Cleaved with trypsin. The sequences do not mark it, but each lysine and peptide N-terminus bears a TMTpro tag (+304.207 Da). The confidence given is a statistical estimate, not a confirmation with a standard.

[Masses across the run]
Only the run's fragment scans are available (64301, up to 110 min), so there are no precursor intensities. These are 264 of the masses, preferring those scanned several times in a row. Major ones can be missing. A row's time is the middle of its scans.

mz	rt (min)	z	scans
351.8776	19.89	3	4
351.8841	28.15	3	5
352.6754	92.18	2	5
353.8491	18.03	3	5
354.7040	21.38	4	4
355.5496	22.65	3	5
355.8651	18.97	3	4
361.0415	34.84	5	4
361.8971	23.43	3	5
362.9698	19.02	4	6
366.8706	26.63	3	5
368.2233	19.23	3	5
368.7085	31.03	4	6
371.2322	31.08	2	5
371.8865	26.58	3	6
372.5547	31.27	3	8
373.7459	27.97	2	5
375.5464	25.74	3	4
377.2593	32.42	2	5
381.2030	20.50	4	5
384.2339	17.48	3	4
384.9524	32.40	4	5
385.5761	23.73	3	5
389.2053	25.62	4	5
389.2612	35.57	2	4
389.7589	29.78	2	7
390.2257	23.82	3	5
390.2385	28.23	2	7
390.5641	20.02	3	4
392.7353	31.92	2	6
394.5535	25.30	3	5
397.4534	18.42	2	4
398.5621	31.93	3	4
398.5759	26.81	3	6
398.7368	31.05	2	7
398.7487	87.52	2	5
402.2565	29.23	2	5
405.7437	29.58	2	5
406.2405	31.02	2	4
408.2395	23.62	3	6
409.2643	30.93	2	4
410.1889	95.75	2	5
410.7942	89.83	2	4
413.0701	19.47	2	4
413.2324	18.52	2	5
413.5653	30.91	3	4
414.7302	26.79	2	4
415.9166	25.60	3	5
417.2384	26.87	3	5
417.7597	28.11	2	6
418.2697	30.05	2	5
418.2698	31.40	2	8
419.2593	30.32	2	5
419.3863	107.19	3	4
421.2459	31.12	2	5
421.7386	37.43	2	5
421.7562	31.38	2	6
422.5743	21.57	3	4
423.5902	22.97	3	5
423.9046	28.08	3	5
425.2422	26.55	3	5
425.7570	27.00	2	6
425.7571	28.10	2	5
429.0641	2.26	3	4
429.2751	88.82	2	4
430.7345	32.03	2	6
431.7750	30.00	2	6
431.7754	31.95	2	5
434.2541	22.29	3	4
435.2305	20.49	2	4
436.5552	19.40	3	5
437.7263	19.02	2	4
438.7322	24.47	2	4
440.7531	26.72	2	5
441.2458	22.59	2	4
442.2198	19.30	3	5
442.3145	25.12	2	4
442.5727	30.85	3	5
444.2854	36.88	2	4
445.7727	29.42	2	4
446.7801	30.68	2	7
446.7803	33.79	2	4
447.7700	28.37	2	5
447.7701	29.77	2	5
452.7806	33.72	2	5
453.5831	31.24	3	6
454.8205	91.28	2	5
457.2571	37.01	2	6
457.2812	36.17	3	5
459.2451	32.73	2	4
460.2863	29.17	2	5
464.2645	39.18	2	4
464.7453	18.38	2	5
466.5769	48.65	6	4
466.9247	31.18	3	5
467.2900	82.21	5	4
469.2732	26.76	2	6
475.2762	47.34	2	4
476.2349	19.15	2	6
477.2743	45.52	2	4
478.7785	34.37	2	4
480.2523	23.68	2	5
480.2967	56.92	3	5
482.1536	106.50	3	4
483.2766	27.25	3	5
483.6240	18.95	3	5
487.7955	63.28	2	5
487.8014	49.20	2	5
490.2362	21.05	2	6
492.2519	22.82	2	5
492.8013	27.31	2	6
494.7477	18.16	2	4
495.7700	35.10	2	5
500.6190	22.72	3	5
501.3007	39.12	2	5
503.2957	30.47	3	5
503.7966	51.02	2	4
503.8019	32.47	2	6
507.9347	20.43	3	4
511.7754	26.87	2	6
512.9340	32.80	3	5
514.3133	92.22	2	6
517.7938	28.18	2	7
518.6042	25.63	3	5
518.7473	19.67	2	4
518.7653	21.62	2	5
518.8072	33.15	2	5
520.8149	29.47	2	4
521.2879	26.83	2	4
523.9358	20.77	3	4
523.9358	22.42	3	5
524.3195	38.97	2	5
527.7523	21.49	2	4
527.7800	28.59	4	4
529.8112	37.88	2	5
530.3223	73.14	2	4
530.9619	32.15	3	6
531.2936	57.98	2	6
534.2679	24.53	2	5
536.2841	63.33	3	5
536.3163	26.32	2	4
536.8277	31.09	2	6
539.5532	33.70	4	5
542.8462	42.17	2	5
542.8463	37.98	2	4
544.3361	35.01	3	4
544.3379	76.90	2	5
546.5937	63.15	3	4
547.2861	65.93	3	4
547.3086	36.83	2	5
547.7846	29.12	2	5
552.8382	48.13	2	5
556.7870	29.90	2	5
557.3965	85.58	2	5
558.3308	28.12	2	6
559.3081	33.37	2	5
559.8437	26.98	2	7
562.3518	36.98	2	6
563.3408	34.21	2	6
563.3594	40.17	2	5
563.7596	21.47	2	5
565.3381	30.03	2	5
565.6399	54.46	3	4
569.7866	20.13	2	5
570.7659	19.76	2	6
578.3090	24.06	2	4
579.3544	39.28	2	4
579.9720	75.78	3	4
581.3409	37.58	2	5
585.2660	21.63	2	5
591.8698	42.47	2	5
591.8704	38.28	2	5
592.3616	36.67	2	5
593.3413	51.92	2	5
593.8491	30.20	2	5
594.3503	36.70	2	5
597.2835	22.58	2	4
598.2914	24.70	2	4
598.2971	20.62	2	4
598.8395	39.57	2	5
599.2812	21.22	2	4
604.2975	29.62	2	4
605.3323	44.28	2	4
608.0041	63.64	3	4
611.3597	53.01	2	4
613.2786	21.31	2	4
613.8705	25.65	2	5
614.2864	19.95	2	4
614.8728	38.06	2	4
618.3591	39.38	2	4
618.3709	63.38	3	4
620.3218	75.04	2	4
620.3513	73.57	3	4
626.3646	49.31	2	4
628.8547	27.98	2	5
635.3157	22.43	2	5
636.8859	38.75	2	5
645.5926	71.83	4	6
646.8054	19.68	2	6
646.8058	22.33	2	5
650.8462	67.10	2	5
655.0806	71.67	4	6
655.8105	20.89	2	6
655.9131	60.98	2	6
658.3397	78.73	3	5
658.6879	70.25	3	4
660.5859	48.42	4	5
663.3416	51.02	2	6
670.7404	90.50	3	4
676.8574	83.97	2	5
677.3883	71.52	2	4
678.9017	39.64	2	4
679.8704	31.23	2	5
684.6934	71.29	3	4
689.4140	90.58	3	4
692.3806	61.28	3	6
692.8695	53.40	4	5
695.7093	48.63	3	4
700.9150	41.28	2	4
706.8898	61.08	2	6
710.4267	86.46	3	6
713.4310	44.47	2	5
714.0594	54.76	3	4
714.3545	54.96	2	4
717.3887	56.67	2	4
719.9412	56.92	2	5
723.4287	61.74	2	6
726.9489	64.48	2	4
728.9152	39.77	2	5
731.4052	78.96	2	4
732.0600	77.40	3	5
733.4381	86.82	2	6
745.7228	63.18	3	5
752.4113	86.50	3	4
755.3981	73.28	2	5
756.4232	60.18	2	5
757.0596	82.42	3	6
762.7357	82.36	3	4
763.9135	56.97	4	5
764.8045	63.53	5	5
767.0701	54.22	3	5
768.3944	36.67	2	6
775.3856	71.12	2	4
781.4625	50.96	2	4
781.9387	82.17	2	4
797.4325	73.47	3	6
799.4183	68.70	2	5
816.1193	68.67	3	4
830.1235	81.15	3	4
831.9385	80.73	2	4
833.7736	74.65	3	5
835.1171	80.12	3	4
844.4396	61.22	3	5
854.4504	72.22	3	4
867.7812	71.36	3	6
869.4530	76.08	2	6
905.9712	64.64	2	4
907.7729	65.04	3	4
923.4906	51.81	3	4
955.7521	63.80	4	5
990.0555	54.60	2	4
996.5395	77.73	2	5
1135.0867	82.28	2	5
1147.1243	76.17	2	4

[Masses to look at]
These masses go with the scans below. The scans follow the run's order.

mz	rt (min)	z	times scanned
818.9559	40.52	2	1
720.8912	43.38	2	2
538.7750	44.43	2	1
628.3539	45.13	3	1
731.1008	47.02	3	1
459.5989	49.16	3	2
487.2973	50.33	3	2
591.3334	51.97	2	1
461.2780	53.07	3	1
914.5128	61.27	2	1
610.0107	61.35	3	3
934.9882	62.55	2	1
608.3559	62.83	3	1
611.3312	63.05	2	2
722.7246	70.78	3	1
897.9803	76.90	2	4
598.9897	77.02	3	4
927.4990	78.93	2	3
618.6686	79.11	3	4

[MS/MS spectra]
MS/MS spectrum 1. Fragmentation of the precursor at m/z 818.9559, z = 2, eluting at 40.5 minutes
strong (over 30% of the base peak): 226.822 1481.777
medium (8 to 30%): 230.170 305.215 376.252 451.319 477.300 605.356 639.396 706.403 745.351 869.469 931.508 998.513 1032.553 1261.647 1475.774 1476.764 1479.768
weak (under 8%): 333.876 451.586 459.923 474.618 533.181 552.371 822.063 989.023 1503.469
Annotated peaks: 451.32 y(1)+, 552.37 y(2)+, 639.40 y(3)+, 931.51 y(5)+, 1032.55 y(6)+, 1261.65 y(8)+, 376.25 b(1)+, 477.30 b(2)+, 605.36 b(3)+, 706.40 b(4)+, 869.47 b(5)+, 998.51 b(6)+, 305.22 whole tag
Call: ATQTYESTK [near certain, 99%]

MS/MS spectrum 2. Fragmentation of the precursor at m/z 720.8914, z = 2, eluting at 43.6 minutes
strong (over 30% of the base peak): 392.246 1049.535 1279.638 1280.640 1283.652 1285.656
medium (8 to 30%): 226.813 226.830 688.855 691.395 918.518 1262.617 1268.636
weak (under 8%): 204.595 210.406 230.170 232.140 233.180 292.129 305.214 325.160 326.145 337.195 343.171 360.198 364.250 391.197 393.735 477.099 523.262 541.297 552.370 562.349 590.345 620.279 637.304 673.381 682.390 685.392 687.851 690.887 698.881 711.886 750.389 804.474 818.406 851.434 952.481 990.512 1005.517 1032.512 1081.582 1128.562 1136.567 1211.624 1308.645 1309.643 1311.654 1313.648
Annotated peaks: 232.14 y(2)+, 360.20 y(3)+, 523.26 y(4)+, 637.30 y(5)+, 750.39 y(6)+, 851.43 y(7)+, 952.48 y(8)+, 1049.54 y(9)+, 392.25 b(1)+, 590.35 b(3)+, 691.40 b(4)+, 804.47 b(5)+, 918.52 b(6)+, 1081.58 b(7)+, 343.17 y(3)-NH3+, 620.28 y(5)-NH3+, 1032.51 y(9)-NH3+, 673.38 b(4)-H2O+, 364.25 a(1)+, 562.35 a(3)+, 711.89 p-H2O++, 391.20 int(LNY), 305.21 whole tag
Call: SPTTLNYQGR [near certain, 99%]

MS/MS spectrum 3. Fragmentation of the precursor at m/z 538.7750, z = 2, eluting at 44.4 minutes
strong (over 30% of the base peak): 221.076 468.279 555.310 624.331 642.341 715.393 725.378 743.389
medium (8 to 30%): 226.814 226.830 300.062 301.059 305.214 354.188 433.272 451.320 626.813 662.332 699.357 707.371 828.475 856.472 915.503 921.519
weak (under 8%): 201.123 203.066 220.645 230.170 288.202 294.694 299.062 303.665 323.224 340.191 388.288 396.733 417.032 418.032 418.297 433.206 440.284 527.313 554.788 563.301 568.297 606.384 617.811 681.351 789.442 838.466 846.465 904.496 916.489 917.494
Annotated peaks: 221.08 y(2)+, 468.28 b(1)+, 555.31 b(2)+, 642.34 b(3)+, 743.39 b(4)+, 856.47 b(5)+, 203.07 y(2)-H2O+, 624.33 b(3)-H2O+, 725.38 b(4)-H2O+, 838.47 b(5)-H2O+, 440.28 a(1)+, 527.31 a(2)+, 715.39 a(4)+, 828.48 a(5)+, 201.12 int(IS), 305.21 whole tag
Call: YSSTISD [very likely, 95%]

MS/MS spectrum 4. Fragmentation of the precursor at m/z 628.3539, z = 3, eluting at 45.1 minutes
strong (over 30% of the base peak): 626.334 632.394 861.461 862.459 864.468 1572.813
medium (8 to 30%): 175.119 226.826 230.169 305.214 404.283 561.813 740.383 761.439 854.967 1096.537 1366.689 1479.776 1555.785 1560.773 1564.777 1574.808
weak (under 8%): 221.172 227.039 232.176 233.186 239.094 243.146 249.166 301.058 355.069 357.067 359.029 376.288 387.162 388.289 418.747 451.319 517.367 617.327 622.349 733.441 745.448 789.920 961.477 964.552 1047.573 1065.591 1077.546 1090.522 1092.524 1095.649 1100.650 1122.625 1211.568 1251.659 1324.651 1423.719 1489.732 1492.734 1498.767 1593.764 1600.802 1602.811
Annotated peaks: 175.12 y(1)+, 418.75 y(4)++, 964.55 y(5)+, 1065.59 y(6)+, 1122.63 y(7)+, 561.81 y(7)++, 1251.66 y(8)+, 626.33 y(8)++, 1366.69 y(9)+, 1479.78 y(10)+, 740.38 y(10)++, 404.28 b(1)+, 517.37 b(2)+, 632.39 b(3)+, 761.44 b(4)+, 1047.57 b(7)+, 854.97 b(10)++, 387.16 y(3)-NH3+, 617.33 y(8)-H2O++, 376.29 a(1)+, 733.44 a(4)+, 622.35 p-H2O+++, 305.21 whole tag
Call: VLDEGTQKNDR [near certain, 99%]

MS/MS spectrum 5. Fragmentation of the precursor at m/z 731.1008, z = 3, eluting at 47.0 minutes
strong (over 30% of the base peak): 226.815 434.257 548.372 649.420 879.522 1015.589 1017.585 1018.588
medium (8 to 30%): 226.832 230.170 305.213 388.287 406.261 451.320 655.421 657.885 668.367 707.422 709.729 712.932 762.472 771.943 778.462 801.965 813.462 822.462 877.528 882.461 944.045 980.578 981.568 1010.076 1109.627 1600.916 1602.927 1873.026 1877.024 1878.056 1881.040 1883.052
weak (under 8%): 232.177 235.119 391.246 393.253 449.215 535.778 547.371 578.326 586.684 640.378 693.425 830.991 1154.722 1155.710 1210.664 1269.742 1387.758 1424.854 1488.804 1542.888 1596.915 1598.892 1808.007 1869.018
Annotated peaks: 451.32 y(1)+, 548.37 y(2)+, 649.42 y(3)+, 778.46 y(4)+, 877.53 y(5)+, 655.42 y(6)++, 1424.85 y(7)+, 712.93 y(7)++, 762.47 y(8)++, 830.99 y(9)++, 879.52 y(10)++, 586.68 y(10)+++, 434.26 b(1)+, 668.37 b(3)+, 882.46 b(5)+, 657.89 b(6)++, 707.42 b(7)++, 1542.89 b(8)+, 771.94 b(8)++, 822.46 b(9)++, 813.46 b(9)-H2O++, 406.26 a(1)+, 640.38 a(3)+, 235.12 int(PH), 449.22 int(PHVD), 980.58 int(PHVDKV), 305.21 whole tag
Call: EPHVDKVETPK [near certain, 99%]

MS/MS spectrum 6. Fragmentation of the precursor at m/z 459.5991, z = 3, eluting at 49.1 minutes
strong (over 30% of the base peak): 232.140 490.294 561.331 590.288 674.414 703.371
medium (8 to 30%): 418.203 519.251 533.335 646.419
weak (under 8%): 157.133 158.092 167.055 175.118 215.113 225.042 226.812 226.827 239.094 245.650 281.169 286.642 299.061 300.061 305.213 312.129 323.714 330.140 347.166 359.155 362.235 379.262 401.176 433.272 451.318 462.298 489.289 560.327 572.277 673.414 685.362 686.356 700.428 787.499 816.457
Annotated peaks: 175.12 y(1)+, 232.14 y(2)+, 347.17 y(3)+, 418.20 y(4)+, 519.25 y(5)+, 590.29 y(6)+, 703.37 y(7)+, 816.46 y(8)+, 362.24 b(1)+, 490.29 b(2)+, 561.33 b(3)+, 674.41 b(4)+, 787.50 b(5)+, 158.09 y(1)-NH3+, 215.11 y(2)-NH3+, 330.14 y(3)-NH3+, 401.18 y(4)-NH3+, 572.28 y(6)-H2O+, 286.64 y(6)-H2O++, 685.36 y(7)-H2O+, 462.30 a(2)+, 533.34 a(3)+, 646.42 a(4)+, 359.16 int(ATAD), 305.21 whole tag
Call: GQAIIATADGR [near certain, 99%]

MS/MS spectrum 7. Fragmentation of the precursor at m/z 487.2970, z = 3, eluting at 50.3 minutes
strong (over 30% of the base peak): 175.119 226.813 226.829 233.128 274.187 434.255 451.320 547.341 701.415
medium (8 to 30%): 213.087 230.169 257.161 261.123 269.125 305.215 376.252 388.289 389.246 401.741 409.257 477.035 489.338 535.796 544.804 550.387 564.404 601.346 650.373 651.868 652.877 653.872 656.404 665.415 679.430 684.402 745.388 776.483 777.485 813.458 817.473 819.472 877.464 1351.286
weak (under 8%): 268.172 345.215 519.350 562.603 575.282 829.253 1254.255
Annotated peaks: 451.32 y(1)+, 564.40 y(2)+, 679.43 y(3)+, 776.48 y(4)+, 434.26 b(1)+, 547.34 b(2)+, 684.40 b(3)+, 519.35 a(2)+, 656.40 a(3)+, 305.22 whole tag, 777.49 y(4)+ 13C
Call: ELHPDIK [near certain, 99%]

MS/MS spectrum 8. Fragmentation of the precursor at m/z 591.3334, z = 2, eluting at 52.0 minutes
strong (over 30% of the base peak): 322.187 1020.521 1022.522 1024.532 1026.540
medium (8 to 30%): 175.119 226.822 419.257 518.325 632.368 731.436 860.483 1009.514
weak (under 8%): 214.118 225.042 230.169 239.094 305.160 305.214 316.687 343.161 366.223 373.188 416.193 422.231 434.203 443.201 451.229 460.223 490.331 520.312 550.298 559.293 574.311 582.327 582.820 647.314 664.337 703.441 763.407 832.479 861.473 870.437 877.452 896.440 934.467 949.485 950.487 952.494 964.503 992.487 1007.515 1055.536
Annotated peaks: 175.12 y(1)+, 322.19 y(2)+, 451.23 y(3)+, 550.30 y(4)+, 664.34 y(5)+, 763.41 y(6)+, 419.26 b(1)+, 518.33 b(2)+, 632.37 b(3)+, 731.44 b(4)+, 860.48 b(5)+, 305.16 y(2)-NH3+, 434.20 y(3)-NH3+, 647.31 y(5)-NH3+, 490.33 a(2)+, 703.44 a(4)+, 832.48 a(5)+, 582.33 p-H2O++, 582.82 p-NH3++, 343.16 int(NVE), 305.21 whole tag
Call: NVNVEFR [near certain, 99%]

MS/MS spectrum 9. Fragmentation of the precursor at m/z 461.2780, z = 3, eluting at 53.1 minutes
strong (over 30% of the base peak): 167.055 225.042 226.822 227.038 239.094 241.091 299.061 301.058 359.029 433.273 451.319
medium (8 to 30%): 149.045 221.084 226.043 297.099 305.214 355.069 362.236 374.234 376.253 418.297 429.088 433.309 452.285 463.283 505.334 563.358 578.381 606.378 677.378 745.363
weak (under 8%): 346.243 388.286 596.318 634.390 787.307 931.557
Annotated peaks: no ion series assigned
Call: no reliable match

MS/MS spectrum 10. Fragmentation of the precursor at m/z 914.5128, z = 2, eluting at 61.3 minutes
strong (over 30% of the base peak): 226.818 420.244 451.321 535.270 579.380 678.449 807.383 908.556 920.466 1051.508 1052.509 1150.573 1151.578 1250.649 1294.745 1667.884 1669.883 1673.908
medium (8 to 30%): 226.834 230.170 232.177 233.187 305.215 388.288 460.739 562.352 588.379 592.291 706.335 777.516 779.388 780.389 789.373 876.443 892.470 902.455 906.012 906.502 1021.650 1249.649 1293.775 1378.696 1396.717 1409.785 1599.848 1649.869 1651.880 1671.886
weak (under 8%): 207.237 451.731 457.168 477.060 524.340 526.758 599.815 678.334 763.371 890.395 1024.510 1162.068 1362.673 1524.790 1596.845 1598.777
Annotated peaks: 451.32 y(1)+, 579.38 y(2)+, 678.45 y(3)+, 777.52 y(4)+, 908.56 y(5)+, 1021.65 y(6)+, 420.24 b(1)+, 535.27 b(2)+, 592.29 b(3)+, 706.34 b(4)+, 807.38 b(5)+, 920.47 b(6)+, 1051.51 b(7)+, 1150.57 b(8)+, 1249.65 b(9)+, 562.35 y(2)-NH3+, 789.37 b(5)-H2O+, 902.46 b(6)-H2O+, 779.39 a(5)+, 892.47 a(6)+, 305.22 whole tag, 780.39 a(5)+ 13C, 1052.51 b(7)+ 13C
Call: DDGNTIMVVQK [near certain, 99%]

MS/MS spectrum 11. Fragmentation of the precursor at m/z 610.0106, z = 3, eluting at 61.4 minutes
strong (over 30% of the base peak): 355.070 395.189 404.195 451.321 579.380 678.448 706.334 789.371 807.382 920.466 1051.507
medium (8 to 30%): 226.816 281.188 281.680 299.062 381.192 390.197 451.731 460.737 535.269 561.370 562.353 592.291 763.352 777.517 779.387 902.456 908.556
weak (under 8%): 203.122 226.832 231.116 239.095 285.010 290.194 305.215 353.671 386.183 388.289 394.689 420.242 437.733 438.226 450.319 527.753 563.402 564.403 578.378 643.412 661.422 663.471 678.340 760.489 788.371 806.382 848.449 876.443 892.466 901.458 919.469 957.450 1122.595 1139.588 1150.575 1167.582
Same neutral mass as scan 10, at another charge and at about the same time. Recurring here: scan 10's b(6)+, b(7)+, b(8)+, y(1)+, y(2)+, y(3)+, y(4)+ and y(5)+.
Annotated peaks: 451.32 y(1)+, 579.38 y(2)+, 290.19 y(2)++, 678.45 y(3)+, 777.52 y(4)+, 908.56 y(5)+, 420.24 b(1)+, 535.27 b(2)+, 592.29 b(3)+, 706.33 b(4)+, 807.38 b(5)+, 920.47 b(6)+, 1051.51 b(7)+, 1150.58 b(8)+, 561.37 y(2)-H2O+, 562.35 y(2)-NH3+, 281.68 y(2)-NH3++, 661.42 y(3)-NH3+, 760.49 y(4)-NH3+, 789.37 b(5)-H2O+, 902.46 b(6)-H2O+, 678.34 a(4)+, 779.39 a(5)+, 892.47 a(6)+, 203.12 int(MV-CO), 231.12 int(MV), 305.22 whole tag
Call: DDGNTIMVVQK [near certain, 99%]

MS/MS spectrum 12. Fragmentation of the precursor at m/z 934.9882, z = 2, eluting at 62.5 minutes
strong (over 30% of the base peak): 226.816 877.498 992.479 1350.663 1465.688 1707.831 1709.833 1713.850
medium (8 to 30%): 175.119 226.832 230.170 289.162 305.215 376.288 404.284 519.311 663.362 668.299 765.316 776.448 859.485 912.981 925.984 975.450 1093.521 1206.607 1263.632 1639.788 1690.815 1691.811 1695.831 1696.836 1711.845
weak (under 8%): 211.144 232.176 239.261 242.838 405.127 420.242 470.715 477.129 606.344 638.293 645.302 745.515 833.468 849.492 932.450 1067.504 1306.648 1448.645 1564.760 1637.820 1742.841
Annotated peaks: 175.12 y(1)+, 289.16 y(2)+, 668.30 y(5)+, 992.48 y(8)+, 1093.52 y(9)+, 1206.61 y(10)+, 1263.63 y(11)+, 1350.66 y(12)+, 1465.69 y(13)+, 404.28 b(1)+, 519.31 b(2)+, 606.34 b(3)+, 663.36 b(4)+, 776.45 b(5)+, 877.50 b(6)+, 765.32 y(6)-NH3+, 975.45 y(8)-NH3+, 859.49 b(6)-H2O+, 376.29 a(1)+, 925.98 p-H2O++, 211.14 int(PL), 305.22 whole tag
Call: VDSGLTPLNSYENR [near certain, 99%]

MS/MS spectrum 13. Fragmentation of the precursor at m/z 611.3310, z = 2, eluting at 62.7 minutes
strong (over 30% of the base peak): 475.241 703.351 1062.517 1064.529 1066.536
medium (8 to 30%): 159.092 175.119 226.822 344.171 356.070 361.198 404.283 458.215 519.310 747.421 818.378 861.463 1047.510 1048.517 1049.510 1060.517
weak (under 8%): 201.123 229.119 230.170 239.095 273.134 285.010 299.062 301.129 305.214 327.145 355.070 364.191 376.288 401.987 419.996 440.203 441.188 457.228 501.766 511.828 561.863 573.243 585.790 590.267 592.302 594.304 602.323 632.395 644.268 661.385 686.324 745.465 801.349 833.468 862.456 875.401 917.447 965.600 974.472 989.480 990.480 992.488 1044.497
Annotated peaks: 175.12 y(1)+, 361.20 y(2)+, 475.24 y(3)+, 590.27 y(4)+, 703.35 y(5)+, 818.38 y(6)+, 404.28 b(1)+, 519.31 b(2)+, 632.40 b(3)+, 747.42 b(4)+, 861.46 b(5)+, 344.17 y(2)-NH3+, 457.23 y(3)-H2O+, 458.22 y(3)-NH3+, 573.24 y(4)-NH3+, 686.32 y(5)-NH3+, 801.35 y(6)-NH3+, 376.29 a(1)+, 833.47 a(5)+, 602.32 p-H2O++, 201.12 int(DI-CO), 229.12 int(DI), 273.13 int(NW-CO), 301.13 int(NW), 159.09 Imm-W, 305.21 whole tag
Call: VDIDNWR [near certain, 99%]

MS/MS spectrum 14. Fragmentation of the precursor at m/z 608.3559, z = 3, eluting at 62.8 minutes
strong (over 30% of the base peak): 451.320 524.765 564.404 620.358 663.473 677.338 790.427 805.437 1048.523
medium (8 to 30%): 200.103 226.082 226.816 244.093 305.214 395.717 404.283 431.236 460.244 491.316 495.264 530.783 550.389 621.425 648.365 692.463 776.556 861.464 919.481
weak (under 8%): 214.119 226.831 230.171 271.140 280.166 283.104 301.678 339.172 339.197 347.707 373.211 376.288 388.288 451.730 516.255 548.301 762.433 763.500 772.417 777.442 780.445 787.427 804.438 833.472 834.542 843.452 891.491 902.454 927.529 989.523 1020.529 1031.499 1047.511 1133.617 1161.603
Annotated peaks: 451.32 y(1)+, 550.39 y(2)+, 621.43 y(3)+, 692.46 y(4)+, 763.50 y(5)+, 834.54 y(6)+, 548.30 b(2)+, 677.34 b(3)+, 790.43 b(4)+, 861.46 b(5)+, 989.52 b(6)+, 772.42 b(4)-H2O+, 843.45 b(5)-H2O+, 762.43 a(4)+, 833.47 a(5)+, 214.12 int(AAA), 271.14 int(AQA), 305.21 whole tag
Call: NEEIAQAAAAVK [near certain, 99%]

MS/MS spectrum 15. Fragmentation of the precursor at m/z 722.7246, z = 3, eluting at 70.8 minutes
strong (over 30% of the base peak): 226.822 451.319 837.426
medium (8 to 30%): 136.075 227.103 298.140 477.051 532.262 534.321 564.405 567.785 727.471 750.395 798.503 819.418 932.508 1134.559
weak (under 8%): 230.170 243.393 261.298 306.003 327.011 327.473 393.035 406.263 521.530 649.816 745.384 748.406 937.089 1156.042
Annotated peaks: 451.32 y(1)+, 564.41 y(2)+, 727.47 y(3)+, 798.50 y(4)+, 406.26 b(1)+, 534.32 b(2)+, 750.40 b(4)+, 837.43 b(5)+, 1134.56 b(8)+, 819.42 b(5)-H2O+, 227.10 int(PE), 298.14 int(PEA), 136.08 Imm-Y
Call: TQSESPEAYAAYLK [near certain, 99%]

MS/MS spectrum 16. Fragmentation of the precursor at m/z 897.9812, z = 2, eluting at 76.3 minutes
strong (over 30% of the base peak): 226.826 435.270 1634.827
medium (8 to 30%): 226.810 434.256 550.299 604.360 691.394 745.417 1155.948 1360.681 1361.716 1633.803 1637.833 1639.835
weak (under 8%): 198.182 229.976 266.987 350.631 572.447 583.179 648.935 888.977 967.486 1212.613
Annotated peaks: 435.27 y(3)+, 550.30 y(4)+, 1361.72 y(12)+, 434.26 b(1)+, 604.36 b(3)+, 691.39 b(4)+, 1360.68 b(10)+, 888.98 p-H2O++
Call: ELGSPTLNEN(deam)LFR [very likely, 85%]

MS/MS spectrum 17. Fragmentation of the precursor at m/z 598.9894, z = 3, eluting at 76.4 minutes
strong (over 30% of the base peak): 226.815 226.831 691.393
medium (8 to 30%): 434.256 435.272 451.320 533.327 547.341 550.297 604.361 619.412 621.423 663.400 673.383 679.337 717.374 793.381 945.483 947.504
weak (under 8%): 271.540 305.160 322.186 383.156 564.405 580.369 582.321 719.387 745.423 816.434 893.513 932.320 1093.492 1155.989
The same neutral mass as scan 16, in a different charge state and at about the same time. The peaks in common include scan 16's b(1)+, b(3)+, b(4)+, y(3)+ and y(4)+.
Annotated peaks: 322.19 y(2)+, 435.27 y(3)+, 550.30 y(4)+, 679.34 y(5)+, 793.38 y(6)+, 434.26 b(1)+, 547.34 b(2)+, 604.36 b(3)+, 691.39 b(4)+, 305.16 y(2)-NH3+, 673.38 b(4)-H2O+, 663.40 a(4)+
Call: ELGSPTLNEN(deam)LFR [near certain, 99%]

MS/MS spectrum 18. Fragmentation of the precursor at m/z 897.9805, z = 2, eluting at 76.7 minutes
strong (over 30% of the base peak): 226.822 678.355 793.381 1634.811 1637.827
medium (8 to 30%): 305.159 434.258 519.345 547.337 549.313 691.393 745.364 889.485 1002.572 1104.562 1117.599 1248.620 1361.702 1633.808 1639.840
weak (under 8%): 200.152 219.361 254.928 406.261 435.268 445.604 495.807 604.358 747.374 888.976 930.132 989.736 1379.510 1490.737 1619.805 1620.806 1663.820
Same neutral mass as scan 17, at another charge and at about the same time. A modification may sit on another residue here, which would move the fragments between the two sites. Recurring here: scan 17's b(1)+, b(2)+, b(3)+, b(4)+, y(3)+ and y(6)+.
Annotated peaks: 435.27 y(3)+, 549.31 y(4)+, 678.36 y(5)+, 793.38 y(6)+, 1104.56 y(9)+, 1248.62 y(11)+, 1361.70 y(12)+, 434.26 b(1)+, 547.34 b(2)+, 604.36 b(3)+, 691.39 b(4)+, 889.49 b(6)+, 1002.57 b(7)+, 1117.60 b(8)+, 305.16 y(2)-NH3+, 406.26 a(1)+, 519.35 a(2)+, 888.98 p-H2O++
Call: ELGSPTLN(deam)ENLFR [near certain, 99%]

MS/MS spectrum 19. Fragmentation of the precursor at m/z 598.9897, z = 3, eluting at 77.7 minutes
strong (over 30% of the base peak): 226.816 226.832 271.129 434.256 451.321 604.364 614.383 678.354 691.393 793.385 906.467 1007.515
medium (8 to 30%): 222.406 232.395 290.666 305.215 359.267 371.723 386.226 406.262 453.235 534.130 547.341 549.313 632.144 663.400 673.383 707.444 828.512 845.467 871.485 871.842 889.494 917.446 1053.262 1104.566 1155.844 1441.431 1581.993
The same neutral mass as scan 16, in a different charge state. A modification may sit on another residue here, which would move the fragments between the two sites. The peaks in common include that scan's b(1)+, b(3)+ and b(4)+.
Annotated peaks: 549.31 y(4)+, 678.35 y(5)+, 793.39 y(6)+, 906.47 y(7)+, 1007.52 y(8)+, 1104.57 y(9)+, 434.26 b(1)+, 547.34 b(2)+, 604.36 b(3)+, 691.39 b(4)+, 889.49 b(6)+, 673.38 b(4)-H2O+, 871.49 b(6)-H2O+, 406.26 a(1)+, 663.40 a(4)+, 305.22 whole tag
Call: ELGSPTLN(deam)ENLFR [near certain, 99%]

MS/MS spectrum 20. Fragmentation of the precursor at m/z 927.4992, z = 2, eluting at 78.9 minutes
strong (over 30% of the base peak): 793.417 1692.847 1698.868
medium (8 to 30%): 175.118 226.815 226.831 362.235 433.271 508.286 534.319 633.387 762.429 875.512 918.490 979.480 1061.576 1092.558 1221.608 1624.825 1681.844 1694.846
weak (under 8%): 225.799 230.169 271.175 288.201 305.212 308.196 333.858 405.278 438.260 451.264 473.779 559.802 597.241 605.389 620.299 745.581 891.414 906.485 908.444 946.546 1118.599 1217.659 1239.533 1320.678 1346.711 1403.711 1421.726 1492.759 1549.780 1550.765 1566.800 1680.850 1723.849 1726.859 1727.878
Annotated peaks: 175.12 y(1)+, 288.20 y(2)+, 451.26 y(3)+, 508.29 y(4)+, 793.42 y(7)+, 908.44 y(8)+, 979.48 y(9)+, 1092.56 y(10)+, 1221.61 y(11)+, 1320.68 y(12)+, 1421.73 y(13)+, 1492.76 y(14)+, 362.24 b(1)+, 433.27 b(2)+, 534.32 b(3)+, 633.39 b(4)+, 762.43 b(5)+, 875.51 b(6)+, 946.55 b(7)+, 1061.58 b(8)+, 1118.60 b(9)+, 1217.66 b(10)+, 1346.71 b(11)+, 1566.80 b(13)+, 271.18 y(2)-NH3+, 620.30 y(5)-NH3+, 891.41 y(8)-NH3+, 405.28 a(2)+, 605.39 a(4)+, 918.49 p-H2O++, 305.21 whole tag
Call: GATVELADGVEGYLR [near certain, 99%]

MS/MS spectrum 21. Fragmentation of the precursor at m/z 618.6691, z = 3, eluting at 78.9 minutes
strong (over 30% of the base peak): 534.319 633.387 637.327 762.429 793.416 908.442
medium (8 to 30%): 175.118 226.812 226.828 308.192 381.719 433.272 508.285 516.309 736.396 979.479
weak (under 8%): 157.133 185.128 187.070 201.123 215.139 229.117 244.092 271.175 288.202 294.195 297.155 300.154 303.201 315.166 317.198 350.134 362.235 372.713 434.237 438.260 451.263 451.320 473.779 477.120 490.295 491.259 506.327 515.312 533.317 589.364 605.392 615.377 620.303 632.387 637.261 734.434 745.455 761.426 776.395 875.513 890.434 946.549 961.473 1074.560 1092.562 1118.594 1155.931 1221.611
Same neutral mass as scan 20, at another charge and at about the same time. Shared peaks include scan 20's y(2)+, y(3)+, y(4)+, y(7)+, y(8)+, y(9)+, y(10)+ and y(11)+.
Annotated peaks: 175.12 y(1)+, 288.20 y(2)+, 451.26 y(3)+, 508.29 y(4)+, 637.33 y(5)+, 736.40 y(6)+, 793.42 y(7)+, 908.44 y(8)+, 979.48 y(9)+, 1092.56 y(10)+, 1221.61 y(11)+, 362.24 b(1)+, 433.27 b(2)+, 534.32 b(3)+, 633.39 b(4)+, 762.43 b(5)+, 875.51 b(6)+, 946.55 b(7)+, 1118.59 b(9)+, 271.18 y(2)-NH3+, 434.24 y(3)-NH3+, 491.26 y(4)-NH3+, 620.30 y(5)-NH3+, 776.40 y(7)-NH3+, 890.43 y(8)-H2O+, 961.47 y(9)-H2O+, 1074.56 y(10)-H2O+, 516.31 b(3)-H2O+, 615.38 b(4)-H2O+, 506.33 a(3)+, 605.39 a(4)+, 734.43 a(5)+, 157.13 int(LA-CO), 185.13 int(LA), 187.07 int(AD), 201.12 int(TV), 229.12 int(VE), 244.09 int(ADG), 300.15 int(LAD), 350.13 int(EGY)
Call: GATVELADGVEGYLR [near certain, 99%]

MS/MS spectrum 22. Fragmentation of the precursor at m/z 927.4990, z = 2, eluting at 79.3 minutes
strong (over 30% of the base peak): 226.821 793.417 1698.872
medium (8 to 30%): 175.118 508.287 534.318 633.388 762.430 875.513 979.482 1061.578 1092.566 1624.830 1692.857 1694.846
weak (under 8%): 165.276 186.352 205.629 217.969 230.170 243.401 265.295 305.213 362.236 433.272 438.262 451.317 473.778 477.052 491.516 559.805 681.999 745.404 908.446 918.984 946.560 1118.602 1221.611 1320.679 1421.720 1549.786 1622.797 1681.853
The same precursor as scan 20 and at about the same time. Recurring here: scan 20's y(4)+, y(7)+, y(8)+, y(9)+, y(10)+, y(11)+, y(12)+ and y(13)+.
Annotated peaks: 175.12 y(1)+, 508.29 y(4)+, 793.42 y(7)+, 908.45 y(8)+, 979.48 y(9)+, 1092.57 y(10)+, 1221.61 y(11)+, 1320.68 y(12)+, 1421.72 y(13)+, 362.24 b(1)+, 433.27 b(2)+, 534.32 b(3)+, 633.39 b(4)+, 762.43 b(5)+, 875.51 b(6)+, 946.56 b(7)+, 1061.58 b(8)+, 1118.60 b(9)+, 918.98 p-NH3++, 305.21 whole tag
Call: GATVELADGVEGYLR [near certain, 99%]

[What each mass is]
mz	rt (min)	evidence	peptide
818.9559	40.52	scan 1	ATQTYESTK
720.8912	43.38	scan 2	SPTTLNYQGR
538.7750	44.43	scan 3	YSSTISD
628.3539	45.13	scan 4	VLDEGTQKNDR
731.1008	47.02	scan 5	EPHVDKVETPK
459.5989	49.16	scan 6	GQAIIATADGR
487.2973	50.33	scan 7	ELHPDIK
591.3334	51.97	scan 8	NVNVEFR
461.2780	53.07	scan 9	unassigned
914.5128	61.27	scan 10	DDGNTIMVVQK
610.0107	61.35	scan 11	DDGNTIMVVQK
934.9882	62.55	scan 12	VDSGLTPLNSYENR
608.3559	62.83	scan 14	NEEIAQAAAAVK
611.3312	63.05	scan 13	VDIDNWR
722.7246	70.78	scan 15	TQSESPEAYAAYLK
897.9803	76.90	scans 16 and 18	ELGSPTLN(deam)ENLFR
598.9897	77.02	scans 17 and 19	ELGSPTLN(deam)ENLFR
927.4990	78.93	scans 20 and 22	GATVELADGVEGYLR
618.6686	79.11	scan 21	GATVELADGVEGYLR